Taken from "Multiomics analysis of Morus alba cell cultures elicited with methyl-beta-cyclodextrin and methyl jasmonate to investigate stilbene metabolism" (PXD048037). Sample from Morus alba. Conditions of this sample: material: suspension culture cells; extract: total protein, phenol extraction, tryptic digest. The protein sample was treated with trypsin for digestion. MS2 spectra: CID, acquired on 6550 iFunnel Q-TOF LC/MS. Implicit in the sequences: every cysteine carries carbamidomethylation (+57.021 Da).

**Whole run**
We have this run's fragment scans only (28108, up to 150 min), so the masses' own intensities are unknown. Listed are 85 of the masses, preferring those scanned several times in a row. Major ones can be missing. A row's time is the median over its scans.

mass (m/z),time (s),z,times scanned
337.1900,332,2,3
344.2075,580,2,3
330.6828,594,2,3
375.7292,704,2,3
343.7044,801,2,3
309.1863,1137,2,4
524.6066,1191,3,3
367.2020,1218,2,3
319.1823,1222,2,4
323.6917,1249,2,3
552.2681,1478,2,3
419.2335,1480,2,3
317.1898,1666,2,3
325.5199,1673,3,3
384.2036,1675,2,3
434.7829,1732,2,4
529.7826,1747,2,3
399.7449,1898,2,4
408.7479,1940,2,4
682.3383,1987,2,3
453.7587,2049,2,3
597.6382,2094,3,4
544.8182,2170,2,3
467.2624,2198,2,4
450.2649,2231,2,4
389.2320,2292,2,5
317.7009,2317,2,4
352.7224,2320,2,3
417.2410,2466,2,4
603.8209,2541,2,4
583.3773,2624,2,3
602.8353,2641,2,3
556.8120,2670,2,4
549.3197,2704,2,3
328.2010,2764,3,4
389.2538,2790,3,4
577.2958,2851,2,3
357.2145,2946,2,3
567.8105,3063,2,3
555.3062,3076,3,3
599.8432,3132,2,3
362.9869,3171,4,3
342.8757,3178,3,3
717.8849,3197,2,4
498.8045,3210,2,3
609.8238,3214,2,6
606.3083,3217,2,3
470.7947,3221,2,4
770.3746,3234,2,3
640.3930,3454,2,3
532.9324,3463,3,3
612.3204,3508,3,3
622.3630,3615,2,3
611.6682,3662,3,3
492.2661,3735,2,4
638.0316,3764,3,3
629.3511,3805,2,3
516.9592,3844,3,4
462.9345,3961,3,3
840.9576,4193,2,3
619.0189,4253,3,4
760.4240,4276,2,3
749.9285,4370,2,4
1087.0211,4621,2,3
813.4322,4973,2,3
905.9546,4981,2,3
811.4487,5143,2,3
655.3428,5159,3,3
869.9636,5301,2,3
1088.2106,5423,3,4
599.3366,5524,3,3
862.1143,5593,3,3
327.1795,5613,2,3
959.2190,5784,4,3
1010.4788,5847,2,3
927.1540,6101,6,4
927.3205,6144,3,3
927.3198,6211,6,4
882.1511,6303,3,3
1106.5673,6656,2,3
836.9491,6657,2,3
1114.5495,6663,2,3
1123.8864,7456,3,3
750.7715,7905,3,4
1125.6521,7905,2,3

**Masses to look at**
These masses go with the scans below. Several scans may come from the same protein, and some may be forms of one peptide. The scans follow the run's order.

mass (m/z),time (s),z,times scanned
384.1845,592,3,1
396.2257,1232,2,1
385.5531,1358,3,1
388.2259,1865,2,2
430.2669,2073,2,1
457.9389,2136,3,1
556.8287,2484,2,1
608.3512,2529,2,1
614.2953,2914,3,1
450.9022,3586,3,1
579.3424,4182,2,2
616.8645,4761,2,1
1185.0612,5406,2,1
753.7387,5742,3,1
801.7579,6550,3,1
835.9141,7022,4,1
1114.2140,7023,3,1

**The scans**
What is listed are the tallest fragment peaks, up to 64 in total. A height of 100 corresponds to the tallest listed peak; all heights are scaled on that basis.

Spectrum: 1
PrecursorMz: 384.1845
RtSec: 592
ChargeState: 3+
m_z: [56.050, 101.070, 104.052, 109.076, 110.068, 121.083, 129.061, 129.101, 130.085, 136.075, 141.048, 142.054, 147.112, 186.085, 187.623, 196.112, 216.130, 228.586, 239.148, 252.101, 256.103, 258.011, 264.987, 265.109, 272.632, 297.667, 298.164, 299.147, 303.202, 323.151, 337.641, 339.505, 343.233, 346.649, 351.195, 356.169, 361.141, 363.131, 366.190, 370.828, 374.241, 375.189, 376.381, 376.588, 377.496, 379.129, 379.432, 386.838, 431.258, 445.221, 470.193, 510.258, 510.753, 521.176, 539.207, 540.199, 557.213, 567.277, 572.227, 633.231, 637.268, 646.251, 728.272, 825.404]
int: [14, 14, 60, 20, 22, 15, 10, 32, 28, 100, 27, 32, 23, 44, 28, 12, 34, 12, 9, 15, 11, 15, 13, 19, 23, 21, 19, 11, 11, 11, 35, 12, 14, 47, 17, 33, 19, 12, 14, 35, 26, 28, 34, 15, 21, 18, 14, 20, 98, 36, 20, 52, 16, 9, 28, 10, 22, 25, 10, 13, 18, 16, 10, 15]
Assigned peaks:
Y immonium: 136.075
y5: 431.258
M immonium: 104.052
y11++: 510.258
internal GAG: 186.085
y1-H2O: 129.101
b6-H2O: 539.207
y1-NH3: 130.085
y4++: 187.623
y4: 374.241
y1: 147.112
b6: 557.213
y6++: 297.667
y9: 825.404
y3: 303.202
Sequences that fit:
1. MGHGSSYGAGVK (high)
Source protein: Protein TOC75-3 (L484_025292, W9S4Z7, Morus notabilis)

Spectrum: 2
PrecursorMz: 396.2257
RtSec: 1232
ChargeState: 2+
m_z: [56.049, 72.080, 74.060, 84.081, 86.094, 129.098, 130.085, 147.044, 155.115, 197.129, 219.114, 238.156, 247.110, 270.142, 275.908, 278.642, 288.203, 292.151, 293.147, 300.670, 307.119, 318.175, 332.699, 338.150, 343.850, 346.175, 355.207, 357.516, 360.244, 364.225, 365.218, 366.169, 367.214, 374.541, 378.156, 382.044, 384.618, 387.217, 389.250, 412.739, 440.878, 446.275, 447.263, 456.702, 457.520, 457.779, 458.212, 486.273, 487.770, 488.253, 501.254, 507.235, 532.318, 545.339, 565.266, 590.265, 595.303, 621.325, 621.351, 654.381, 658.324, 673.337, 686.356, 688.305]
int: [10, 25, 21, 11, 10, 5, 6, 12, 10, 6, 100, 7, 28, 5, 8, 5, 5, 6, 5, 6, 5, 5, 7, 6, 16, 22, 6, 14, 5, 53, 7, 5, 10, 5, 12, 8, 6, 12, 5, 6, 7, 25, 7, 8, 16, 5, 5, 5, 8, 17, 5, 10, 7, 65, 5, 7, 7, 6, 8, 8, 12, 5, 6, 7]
Assigned peaks:
a2: 219.114
y5: 545.339
p-CH4SO++: 364.225
b2: 247.110
V immonium: 72.080
y4: 446.275
b3: 346.175
T immonium: 74.060
p-H2O++: 387.217
y2: 288.203
y3: 389.250
Sequences that fit:
1. M[+15.9949]VVGTLR (fairly high)
Source protein: Small nuclear ribonucleoprotein G (L484_019147, W9RGQ3, Morus notabilis)

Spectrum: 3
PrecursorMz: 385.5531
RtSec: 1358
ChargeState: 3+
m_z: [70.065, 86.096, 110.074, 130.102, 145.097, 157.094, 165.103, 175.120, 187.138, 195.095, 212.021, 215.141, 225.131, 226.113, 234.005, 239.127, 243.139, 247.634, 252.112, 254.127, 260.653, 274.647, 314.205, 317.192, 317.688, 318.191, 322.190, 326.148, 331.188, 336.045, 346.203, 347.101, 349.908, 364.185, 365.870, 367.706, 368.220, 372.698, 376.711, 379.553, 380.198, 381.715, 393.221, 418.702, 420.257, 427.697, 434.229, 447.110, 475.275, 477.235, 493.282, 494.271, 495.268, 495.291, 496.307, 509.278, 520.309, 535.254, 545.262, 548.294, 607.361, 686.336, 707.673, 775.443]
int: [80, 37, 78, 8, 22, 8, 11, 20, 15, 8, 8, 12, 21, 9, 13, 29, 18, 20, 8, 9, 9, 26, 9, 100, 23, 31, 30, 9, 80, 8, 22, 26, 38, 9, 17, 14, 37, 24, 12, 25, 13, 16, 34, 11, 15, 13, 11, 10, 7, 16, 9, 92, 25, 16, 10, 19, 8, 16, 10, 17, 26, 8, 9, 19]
Assigned peaks:
y4: 494.271
P immonium: 70.065
b6++: 331.188
H immonium: 110.074
L/I immonium: 86.096
y3: 393.221
y2: 322.190
y4-NH3++: 239.127
y5: 607.361
b5++: 274.647
p-H2O+++: 379.553
y1: 175.120
y7: 775.443
b5: 548.294
b7++: 381.715
b3: 380.198
b2: 252.112
Sequences that fit:
1. HNKPAITAFR (high)
Source protein: Hsp70-binding protein 1 (L484_009458, W9RWP5, Morus notabilis)

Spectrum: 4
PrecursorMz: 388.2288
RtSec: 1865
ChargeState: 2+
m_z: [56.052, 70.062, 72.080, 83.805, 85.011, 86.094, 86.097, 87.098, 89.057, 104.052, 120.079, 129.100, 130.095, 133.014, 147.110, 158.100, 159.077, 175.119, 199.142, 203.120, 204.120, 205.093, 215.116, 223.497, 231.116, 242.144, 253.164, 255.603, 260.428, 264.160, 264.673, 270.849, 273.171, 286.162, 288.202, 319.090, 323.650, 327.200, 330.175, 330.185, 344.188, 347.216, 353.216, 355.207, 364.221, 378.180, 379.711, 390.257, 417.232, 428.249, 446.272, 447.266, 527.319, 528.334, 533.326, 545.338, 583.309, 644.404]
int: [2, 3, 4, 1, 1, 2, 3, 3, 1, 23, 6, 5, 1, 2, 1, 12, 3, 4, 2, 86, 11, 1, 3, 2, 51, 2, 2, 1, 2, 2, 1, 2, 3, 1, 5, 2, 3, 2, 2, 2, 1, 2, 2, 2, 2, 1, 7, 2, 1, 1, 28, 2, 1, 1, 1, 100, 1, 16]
Against scan 2, this peptide measures about 15.99 Da lighter. The peaks in common include scan 2's y2, y4 and y5. Moved by the same mass: that scan's b2 to 231.116, b3 to 330.185.
Assigned peaks:
y5: 545.338
a2: 203.120
b2: 231.116
y4: 446.272
M immonium: 104.052
y6: 644.404
p-NH3++: 379.711
y2: 288.202
V immonium: 72.080
y1: 175.119
internal GT: 159.077
L/I immonium: 86.097
y5++: 273.171
internal VV: 199.142
b3: 330.185
Sequences that fit:
1. MVVGTLR (fairly high)
Source protein: Small nuclear ribonucleoprotein G (L484_019147, W9RGQ3, Morus notabilis)

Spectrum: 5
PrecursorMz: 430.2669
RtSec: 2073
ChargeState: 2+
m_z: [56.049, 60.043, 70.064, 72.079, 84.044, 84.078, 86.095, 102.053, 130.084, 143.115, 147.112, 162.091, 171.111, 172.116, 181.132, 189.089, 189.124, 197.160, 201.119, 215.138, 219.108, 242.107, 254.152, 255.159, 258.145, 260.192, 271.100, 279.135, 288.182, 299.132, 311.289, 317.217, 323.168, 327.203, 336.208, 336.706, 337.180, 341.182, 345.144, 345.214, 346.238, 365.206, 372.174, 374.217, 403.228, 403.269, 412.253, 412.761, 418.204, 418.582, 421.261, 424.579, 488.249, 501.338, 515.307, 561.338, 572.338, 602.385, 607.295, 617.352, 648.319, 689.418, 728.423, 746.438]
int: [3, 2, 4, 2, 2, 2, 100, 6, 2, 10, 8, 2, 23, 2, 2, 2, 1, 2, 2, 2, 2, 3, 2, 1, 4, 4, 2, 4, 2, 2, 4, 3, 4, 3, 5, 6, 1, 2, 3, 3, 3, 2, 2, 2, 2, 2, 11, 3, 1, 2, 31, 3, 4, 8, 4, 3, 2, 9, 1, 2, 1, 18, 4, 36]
Assigned peaks:
L/I immonium: 86.095
y8: 746.438
p-H2O++: 421.261
b2: 171.111
y7: 689.418
a2: 143.115
y6: 602.385
y1: 147.112
y5: 501.338
y7-H2O++: 336.208
y2: 260.192
y8-H2O: 728.423
b3: 258.145
y7++: 345.214
y3: 317.217
y1-NH3: 130.084
b4-H2O: 341.182
y8-NH3++: 365.206
b2 isotope: 172.116
Sequences that fit:
1. LGSTAIGLK (high)
Source protein: Proteasome subunit alpha type (L484_024735, W9RD00, Morus notabilis)

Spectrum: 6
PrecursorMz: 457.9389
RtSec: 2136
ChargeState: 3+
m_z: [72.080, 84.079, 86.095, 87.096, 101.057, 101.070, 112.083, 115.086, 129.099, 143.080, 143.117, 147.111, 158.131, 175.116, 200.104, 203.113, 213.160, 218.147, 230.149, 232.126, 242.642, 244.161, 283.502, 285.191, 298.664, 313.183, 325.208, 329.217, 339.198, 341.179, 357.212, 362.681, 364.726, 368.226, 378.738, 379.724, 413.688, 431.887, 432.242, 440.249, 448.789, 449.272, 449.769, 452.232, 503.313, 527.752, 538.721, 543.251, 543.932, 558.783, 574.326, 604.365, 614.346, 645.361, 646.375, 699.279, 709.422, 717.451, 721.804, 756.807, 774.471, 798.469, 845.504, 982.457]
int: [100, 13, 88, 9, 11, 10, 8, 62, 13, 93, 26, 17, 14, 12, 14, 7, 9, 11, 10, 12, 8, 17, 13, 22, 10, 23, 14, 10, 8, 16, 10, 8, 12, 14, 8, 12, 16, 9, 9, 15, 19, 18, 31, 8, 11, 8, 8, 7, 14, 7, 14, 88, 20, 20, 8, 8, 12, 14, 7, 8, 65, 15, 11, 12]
Assigned peaks:
V immonium: 72.080
L/I immonium: 86.095
b6: 614.346
y5: 645.361
b9++: 449.272
b3-H2O: 341.179
b8: 798.469
y4: 574.326
K-NH3 immonium: 84.079
b7-H2O: 709.422
y6++: 379.724
y1: 175.116
b2: 230.149
Sequences that fit:
1. TKEGVVLAVEK[+43.0058]R (fairly high)
Source protein: Proteasome subunit alpha type (L484_024735, W9RD00, Morus notabilis)

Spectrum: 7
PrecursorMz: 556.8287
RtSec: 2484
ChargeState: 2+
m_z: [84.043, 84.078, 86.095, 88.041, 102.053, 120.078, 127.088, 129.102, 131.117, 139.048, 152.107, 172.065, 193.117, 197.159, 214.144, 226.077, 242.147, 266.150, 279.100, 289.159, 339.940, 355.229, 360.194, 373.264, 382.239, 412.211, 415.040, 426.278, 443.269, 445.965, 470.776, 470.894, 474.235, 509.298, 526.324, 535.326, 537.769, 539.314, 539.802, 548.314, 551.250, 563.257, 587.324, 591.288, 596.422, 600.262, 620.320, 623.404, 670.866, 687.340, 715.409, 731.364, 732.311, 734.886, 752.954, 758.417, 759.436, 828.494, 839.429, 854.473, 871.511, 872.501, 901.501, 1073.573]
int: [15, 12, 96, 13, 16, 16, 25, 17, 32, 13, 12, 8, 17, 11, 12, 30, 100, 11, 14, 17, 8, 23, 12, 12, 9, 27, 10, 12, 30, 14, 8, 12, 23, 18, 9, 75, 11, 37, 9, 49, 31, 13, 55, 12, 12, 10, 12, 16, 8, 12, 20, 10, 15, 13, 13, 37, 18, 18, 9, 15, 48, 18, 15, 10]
Assigned peaks:
b2: 242.147
L/I immonium: 86.095
y5: 587.324
p-NH3++: 548.314
y7: 871.511
y6: 758.417
b3: 355.229
y4: 474.235
b4-NH3: 509.298
y2: 289.159
Q-NH3 immonium: 84.043
y7-NH3: 854.473
y3: 360.194
b4: 526.324
Sequences that fit:
1. LQIK[+43.0058]LNANR (fairly high)
Source protein: Small nuclear ribonucleoprotein G (L484_019147, W9RGQ3, Morus notabilis)

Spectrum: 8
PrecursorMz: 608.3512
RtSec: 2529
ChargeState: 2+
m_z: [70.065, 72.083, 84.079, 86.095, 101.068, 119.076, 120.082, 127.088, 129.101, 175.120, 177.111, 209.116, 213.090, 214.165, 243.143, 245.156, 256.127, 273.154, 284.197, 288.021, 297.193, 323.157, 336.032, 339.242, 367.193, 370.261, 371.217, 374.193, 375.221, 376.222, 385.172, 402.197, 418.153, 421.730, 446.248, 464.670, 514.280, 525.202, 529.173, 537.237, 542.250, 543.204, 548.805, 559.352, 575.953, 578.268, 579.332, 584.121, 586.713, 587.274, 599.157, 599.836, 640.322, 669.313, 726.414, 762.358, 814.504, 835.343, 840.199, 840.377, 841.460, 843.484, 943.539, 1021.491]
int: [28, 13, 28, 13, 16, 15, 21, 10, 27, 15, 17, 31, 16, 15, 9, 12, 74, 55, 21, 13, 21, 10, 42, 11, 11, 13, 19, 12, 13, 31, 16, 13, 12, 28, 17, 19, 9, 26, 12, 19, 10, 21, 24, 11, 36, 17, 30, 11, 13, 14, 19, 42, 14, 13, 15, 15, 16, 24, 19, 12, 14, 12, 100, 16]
Assigned peaks: none
Sequences that fit: not identified

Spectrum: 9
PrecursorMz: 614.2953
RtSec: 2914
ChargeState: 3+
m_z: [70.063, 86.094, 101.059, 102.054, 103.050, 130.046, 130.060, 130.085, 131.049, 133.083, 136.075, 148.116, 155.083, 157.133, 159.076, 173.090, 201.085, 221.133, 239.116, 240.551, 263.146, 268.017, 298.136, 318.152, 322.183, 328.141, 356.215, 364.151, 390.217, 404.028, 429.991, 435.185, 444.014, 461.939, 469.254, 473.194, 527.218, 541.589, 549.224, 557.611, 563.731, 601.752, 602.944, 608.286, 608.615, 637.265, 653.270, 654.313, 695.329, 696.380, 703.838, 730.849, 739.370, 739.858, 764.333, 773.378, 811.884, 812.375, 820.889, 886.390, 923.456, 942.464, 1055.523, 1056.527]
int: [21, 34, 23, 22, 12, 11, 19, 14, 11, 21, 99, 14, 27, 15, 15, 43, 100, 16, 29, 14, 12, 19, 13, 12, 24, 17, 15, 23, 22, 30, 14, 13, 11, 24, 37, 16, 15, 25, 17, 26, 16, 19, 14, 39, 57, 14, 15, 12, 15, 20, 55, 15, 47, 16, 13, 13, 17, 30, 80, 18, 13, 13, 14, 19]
Assigned peaks:
b2: 201.085
Y immonium: 136.075
y15++: 820.889
p-NH3+++: 608.615
y13++: 703.838
y14++: 739.370
a2: 173.090
p-H2O+++: 608.286
y3: 469.254
y15-NH3++: 812.375
y2: 322.183
b3: 364.151
E immonium: 102.054
y7-H2O++: 390.217
y6: 696.380
b12++: 601.752
y15-H2O++: 811.884
y14-NH3++: 730.849
y13-NH3++: 695.329
internal GT: 159.076
b13++: 637.265
y10: 1055.523
y9-H2O: 923.456
b4: 435.185
y12++: 654.313
Sequences that fit:
1. AEYAVDHNSGTGAVFFR (high)
Source protein: Protein TOC75-3 (L484_025292, W9S4Z7, Morus notabilis)

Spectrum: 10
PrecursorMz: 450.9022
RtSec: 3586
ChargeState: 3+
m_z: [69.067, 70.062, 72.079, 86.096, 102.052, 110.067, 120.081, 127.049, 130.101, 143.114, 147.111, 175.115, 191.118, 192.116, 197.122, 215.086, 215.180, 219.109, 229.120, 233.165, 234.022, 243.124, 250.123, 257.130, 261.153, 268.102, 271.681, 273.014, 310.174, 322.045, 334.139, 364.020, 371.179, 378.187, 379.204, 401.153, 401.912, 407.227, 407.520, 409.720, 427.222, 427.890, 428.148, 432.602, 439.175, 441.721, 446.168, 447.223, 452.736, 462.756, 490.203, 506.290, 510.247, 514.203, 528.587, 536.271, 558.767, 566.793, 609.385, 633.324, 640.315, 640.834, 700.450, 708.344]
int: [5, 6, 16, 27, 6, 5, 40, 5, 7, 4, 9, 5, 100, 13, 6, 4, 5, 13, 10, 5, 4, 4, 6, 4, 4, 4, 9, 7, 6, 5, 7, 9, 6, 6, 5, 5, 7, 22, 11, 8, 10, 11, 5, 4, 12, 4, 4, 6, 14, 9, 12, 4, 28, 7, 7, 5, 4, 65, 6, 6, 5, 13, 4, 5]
Assigned peaks:
a2: 191.118
y9++: 566.793
F immonium: 120.081
y8++: 510.247
L/I immonium: 86.096
y3: 407.227
V immonium: 72.079
y7++: 452.736
b2: 219.109
y1: 147.111
internal DFHN: 514.203
b4: 447.223
P immonium: 70.062
y2: 310.174
y6++: 379.204
y10++: 640.315
y4: 506.290
Sequences that fit:
1. AFLDFHNVPYK (high)
Source protein: Prostaglandin E synthase 2 (L484_015996, W9R9U2, Morus notabilis)

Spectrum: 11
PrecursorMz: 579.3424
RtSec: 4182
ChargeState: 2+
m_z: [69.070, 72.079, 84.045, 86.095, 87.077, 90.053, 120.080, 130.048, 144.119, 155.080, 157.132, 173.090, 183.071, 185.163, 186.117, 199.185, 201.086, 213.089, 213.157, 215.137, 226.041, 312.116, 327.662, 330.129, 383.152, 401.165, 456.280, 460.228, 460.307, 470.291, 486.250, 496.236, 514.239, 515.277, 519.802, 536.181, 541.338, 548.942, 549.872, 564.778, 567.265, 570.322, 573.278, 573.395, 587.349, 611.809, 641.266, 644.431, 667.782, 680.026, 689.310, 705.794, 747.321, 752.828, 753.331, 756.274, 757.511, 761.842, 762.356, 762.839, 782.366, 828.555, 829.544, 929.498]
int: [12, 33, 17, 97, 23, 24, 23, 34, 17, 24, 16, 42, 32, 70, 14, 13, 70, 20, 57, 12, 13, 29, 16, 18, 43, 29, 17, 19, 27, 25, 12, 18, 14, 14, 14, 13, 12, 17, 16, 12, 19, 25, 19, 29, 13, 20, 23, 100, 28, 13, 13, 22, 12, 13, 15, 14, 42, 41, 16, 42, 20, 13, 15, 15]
Assigned peaks:
y6: 644.431
L/I immonium: 86.095
b2: 201.086
b4-H2O: 383.152
y7: 757.511
a2: 173.090
y5: 573.395
b4: 401.165
b3-H2O: 312.116
y4: 460.307
y9-H2O++: 470.291
b5-H2O: 496.236
b3: 330.129
E-H2O immonium: 84.045
y8: 828.555
Sequences that fit:
1. EAEAIALSILK (high)
Source protein: Proteasome subunit alpha type (L484_024735, W9RD00, Morus notabilis)

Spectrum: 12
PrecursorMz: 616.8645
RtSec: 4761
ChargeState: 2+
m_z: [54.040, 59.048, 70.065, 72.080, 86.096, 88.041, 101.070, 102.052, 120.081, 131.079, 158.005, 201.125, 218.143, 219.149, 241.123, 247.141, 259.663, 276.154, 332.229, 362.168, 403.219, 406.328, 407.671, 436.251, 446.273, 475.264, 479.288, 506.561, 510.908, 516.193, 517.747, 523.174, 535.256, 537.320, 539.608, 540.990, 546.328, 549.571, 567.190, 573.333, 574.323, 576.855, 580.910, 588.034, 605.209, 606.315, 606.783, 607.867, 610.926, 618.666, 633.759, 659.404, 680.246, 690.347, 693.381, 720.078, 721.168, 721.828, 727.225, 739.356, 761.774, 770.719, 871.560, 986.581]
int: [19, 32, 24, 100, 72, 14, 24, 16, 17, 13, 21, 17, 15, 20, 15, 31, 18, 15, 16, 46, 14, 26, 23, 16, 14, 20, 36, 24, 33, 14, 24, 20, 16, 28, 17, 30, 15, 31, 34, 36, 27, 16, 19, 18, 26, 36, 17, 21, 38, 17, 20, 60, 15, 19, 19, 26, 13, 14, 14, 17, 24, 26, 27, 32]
Assigned peaks:
V immonium: 72.080
L/I immonium: 86.096
y6: 659.404
b3: 362.168
y9: 986.581
b2: 247.141
y8: 871.560
b5: 574.323
p-H2O++: 607.867
b4: 475.264
a2: 219.149
F immonium: 120.081
y2-NH3: 201.125
y5: 546.328
Sequences that fit:
1. VFDLVLTNLAK (fairly high)
Source protein: peptidylprolyl isomerase (L484_018133, W9QVM7, Morus notabilis)

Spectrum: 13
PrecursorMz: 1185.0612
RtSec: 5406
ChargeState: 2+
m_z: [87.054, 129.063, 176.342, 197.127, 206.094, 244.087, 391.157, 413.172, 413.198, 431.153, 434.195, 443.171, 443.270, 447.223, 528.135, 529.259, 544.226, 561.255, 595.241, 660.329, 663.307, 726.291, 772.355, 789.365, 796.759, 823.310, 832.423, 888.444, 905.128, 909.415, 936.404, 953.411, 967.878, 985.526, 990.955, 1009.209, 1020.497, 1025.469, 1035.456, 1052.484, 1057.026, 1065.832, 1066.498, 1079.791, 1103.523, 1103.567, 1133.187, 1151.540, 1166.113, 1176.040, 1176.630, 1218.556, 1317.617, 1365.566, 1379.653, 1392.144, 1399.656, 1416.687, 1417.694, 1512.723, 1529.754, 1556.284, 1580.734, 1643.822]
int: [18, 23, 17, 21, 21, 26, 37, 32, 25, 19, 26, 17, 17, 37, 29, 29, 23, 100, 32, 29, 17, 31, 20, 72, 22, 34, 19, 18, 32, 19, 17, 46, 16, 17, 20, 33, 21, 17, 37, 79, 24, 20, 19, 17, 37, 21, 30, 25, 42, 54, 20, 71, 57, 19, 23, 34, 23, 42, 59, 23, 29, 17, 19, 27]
Assigned peaks:
y5: 561.255
b9: 1052.484
y7: 789.365
y11: 1218.556
y13 isotope: 1417.694
y12: 1317.617
p-H2O++: 1176.040
b8: 953.411
y13: 1416.687
y10: 1103.523
y4: 447.223
b9-NH3: 1035.456
internal FDQ: 391.157
b7-NH3: 823.310
b5: 595.241
b6: 726.291
y14: 1529.754
y6: 660.329
y15: 1643.822
b10: 1151.540
y5-NH3: 544.226
y14-NH3: 1512.723
y13-NH3: 1399.656
y7-NH3: 772.355
b4-NH3: 431.153
b14: 1580.734
y8: 888.444
N immonium: 87.054
b8-NH3: 936.404
Sequences that fit:
1. GFDQFMNLVVDNTVEVNGNEK (high)
Source protein: Small nuclear ribonucleoprotein G (L484_019147, W9RGQ3, Morus notabilis)

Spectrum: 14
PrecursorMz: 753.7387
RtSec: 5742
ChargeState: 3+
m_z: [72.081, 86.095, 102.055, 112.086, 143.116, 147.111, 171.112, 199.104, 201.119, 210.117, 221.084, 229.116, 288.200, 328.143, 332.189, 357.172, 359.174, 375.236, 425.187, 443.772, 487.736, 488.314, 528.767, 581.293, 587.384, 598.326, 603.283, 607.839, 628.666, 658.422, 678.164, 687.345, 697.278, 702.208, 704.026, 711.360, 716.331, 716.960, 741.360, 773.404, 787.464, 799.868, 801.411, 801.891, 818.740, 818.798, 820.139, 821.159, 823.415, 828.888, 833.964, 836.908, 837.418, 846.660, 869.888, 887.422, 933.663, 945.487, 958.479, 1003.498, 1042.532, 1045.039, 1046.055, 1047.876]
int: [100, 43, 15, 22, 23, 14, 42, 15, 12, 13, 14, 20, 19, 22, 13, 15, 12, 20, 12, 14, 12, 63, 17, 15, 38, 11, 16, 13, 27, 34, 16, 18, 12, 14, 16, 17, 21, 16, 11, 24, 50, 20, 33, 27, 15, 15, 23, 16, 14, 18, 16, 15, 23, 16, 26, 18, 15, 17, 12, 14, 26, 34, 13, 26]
Assigned peaks:
V immonium: 72.081
y4: 488.314
y7: 787.464
L/I immonium: 86.095
b2: 171.112
y5: 587.384
y6: 658.422
y18++: 1045.039
b14++: 801.411
a2: 143.116
R-NH3 immonium: 112.086
y3: 375.236
internal VE: 229.116
y2: 288.200
b12++: 687.345
b8: 945.487
E immonium: 102.055
b15++: 836.908
y8++: 443.772
y11-H2O++: 598.326
Sequences that fit:
1. VAPTYHLYTPSE[+14.0157]VEAVISRL (very low)
Source protein: Proteasome subunit alpha type (L484_024735, W9RD00, Morus notabilis), if the peptide is right

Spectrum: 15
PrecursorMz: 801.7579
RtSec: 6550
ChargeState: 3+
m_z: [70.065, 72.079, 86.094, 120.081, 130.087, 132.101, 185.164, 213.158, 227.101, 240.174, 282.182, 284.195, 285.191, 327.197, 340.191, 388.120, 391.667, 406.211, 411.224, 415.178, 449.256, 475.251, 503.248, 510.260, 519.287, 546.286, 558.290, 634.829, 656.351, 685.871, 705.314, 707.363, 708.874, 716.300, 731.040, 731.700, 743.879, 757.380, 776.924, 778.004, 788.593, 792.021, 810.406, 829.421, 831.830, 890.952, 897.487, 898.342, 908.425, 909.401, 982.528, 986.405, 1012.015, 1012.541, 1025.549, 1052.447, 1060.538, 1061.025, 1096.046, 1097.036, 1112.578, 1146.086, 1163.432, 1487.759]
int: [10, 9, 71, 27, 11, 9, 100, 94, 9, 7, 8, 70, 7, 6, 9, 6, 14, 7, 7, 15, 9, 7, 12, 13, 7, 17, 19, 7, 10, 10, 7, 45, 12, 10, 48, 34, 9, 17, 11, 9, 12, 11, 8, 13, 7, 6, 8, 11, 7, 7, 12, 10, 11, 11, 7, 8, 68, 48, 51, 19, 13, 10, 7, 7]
Assigned peaks:
a2: 185.164
b2: 213.158
L/I immonium: 86.094
b3: 284.195
y20++: 1060.538
y21++: 1096.046
y21+++: 731.040
F immonium: 120.081
y11: 1112.578
internal PELY: 503.248
y19++: 1012.015
y1-NH3: 130.087
P immonium: 70.065
y6: 656.351
y15++: 743.879
internal PE: 227.101
y8++: 449.256
V immonium: 72.079
y8: 897.487
y13++: 634.829
y4: 406.211
internal APEL: 411.224
y10: 1025.549
y5: 519.287
y17++: 890.952
Sequences that fit:
1. IVAPELYMAFGVSGAIQHLAGMK (fairly high)
Source protein: Electron transfer flavoprotein alpha subunit C-terminal domain-containing protein (L484_000227, W9SFV2, Morus notabilis)

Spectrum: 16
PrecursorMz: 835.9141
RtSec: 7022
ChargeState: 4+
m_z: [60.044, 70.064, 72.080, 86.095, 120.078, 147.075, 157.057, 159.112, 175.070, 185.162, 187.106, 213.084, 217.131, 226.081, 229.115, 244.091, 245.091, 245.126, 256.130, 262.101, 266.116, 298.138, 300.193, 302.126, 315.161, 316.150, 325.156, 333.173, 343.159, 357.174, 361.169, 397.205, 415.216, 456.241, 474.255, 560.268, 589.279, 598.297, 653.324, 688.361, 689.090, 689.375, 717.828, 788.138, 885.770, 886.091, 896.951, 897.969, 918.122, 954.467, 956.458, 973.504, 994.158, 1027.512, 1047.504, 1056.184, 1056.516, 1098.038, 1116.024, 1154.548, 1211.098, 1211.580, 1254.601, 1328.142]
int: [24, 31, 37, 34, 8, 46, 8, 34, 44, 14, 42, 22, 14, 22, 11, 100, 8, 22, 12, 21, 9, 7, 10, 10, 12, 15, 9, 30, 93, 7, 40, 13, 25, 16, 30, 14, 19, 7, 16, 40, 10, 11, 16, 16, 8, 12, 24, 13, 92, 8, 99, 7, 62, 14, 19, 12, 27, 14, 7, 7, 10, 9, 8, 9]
Assigned peaks:
b3-H2O: 244.091
y24+++: 956.458
b4-H2O: 343.159
y23+++: 918.122
y25+++: 994.158
a2: 147.075
b2: 175.070
internal SV: 187.106
y6: 688.361
b4: 361.169
V immonium: 72.080
internal SV-CO: 159.112
L/I immonium: 86.095
P immonium: 70.064
b5: 474.255
a4: 333.173
b28+++ isotope: 1056.516
internal SVLD: 415.216
y15++: 896.951
a1: 60.044
internal DP: 213.084
y2-NH3: 245.126
b3: 262.101
y17++: 1047.504
b6: 589.279
b5-H2O: 456.241
y11++: 653.324
internal SLD: 316.150
internal PFSLD: 560.268
b28+++: 1056.184
internal LD: 229.115
y20++: 1211.098
internal SVL: 300.193
y22++: 1328.142
y22+++: 885.770
y21++: 1254.601
F immonium: 120.078
y16++: 954.467
y15+++: 598.297
internal SLD-H2O: 298.138
y19++: 1154.548
Sequences that fit:
1. SSSVLDPFSLDVWDPFKDFSVHFPSELSR (medium)

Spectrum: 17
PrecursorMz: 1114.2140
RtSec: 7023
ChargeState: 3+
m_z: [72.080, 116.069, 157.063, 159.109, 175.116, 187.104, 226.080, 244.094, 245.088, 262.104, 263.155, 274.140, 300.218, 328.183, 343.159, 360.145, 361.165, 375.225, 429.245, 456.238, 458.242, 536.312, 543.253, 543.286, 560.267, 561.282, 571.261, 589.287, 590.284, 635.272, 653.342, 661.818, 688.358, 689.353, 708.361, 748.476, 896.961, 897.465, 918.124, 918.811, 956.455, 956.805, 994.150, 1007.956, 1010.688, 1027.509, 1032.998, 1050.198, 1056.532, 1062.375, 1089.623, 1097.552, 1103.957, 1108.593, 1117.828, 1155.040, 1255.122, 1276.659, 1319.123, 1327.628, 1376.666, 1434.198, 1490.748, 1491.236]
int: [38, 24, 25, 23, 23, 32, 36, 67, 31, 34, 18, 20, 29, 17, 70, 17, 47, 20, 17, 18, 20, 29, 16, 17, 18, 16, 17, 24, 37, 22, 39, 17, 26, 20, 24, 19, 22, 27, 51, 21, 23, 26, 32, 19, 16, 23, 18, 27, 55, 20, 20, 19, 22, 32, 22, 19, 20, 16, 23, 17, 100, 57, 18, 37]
Assigned peaks:
y23++: 1376.666
b4-H2O: 343.159
b3-H2O: 244.094
y24++: 1434.198
b4: 361.165
y11++: 653.342
V immonium: 72.080
b3: 262.104
y15++ isotope: 897.465
y6: 688.358
b2-H2O: 157.063
b6: 589.287
y1: 175.116
y22-H2O++: 1319.123
y15++: 896.961
internal SSV: 274.140
b5-H2O: 456.238
y25++: 1490.748
b6-H2O: 571.261
Sequences that fit:
1. SSSVLDPFSLDVWDPFKDFSVHFPSELSR (low)

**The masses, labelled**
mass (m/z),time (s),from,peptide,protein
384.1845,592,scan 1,MGHGSSYGAGVK,Protein TOC75-3 (W9S4Z7)
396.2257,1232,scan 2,M[+15.9949]VVGTLR,Small nuclear ribonucleoprotein G (W9RGQ3)
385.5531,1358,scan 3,HNKPAITAFR,Hsp70-binding protein 1 (W9RWP5)
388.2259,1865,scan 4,MVVGTLR,Small nuclear ribonucleoprotein G (W9RGQ3)
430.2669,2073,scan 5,LGSTAIGLK,Proteasome subunit alpha type (W9RD00)
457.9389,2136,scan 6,TKEGVVLAVEK[+43.0058]R,Proteasome subunit alpha type (W9RD00)
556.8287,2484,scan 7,LQIK[+43.0058]LNANR,Small nuclear ribonucleoprotein G (W9RGQ3)
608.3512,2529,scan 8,unassigned,-
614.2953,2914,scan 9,AEYAVDHNSGTGAVFFR,Protein TOC75-3 (W9S4Z7)
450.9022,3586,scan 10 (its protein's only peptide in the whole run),AFLDFHNVPYK,Prostaglandin E synthase 2 (W9R9U2) (rests on one peptide)
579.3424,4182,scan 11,EAEAIALSILK,Proteasome subunit alpha type (W9RD00)
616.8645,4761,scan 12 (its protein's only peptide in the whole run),VFDLVLTNLAK,peptidylprolyl isomerase (W9QVM7) (rests on one peptide)
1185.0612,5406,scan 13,GFDQFMNLVVDNTVEVNGNEK,Small nuclear ribonucleoprotein G (W9RGQ3)
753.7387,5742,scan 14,VAPTYHLYTPSE[+14.0157]VEAVISRL (only a guess),"Proteasome subunit alpha type (W9RD00), if the peptide is right"
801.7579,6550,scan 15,IVAPELYMAFGVSGAIQHLAGMK,Electron transfer flavoprotein alpha subunit C-terminal domain-containing protein (W9SFV2)
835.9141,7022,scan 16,SSSVLDPFSLDVWDPFKDFSVHFPSELSR (uncertain),-
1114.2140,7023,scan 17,SSSVLDPFSLDVWDPFKDFSVHFPSELSR (only a guess),-

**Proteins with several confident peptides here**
- Scans 1 and 9: 2 peptides of Protein TOC75-3 (L484_025292, W9S4Z7, Morus notabilis). These scans cover residues 788-799 and 805-821 of its 826 residues.
- Scans 2, 4, 7 and 13: 3 peptides of Small nuclear ribonucleoprotein G (L484_019147, W9RGQ3, Morus notabilis). These scans cover residues 18-54 of its 79 residues.
- Scans 5, 6 and 11: 3 peptides of Proteasome subunit alpha type (L484_024735, W9RD00, Morus notabilis). These scans cover residues 43-63 and 201-211 of its 247 residues. Scan 14 may belong here too.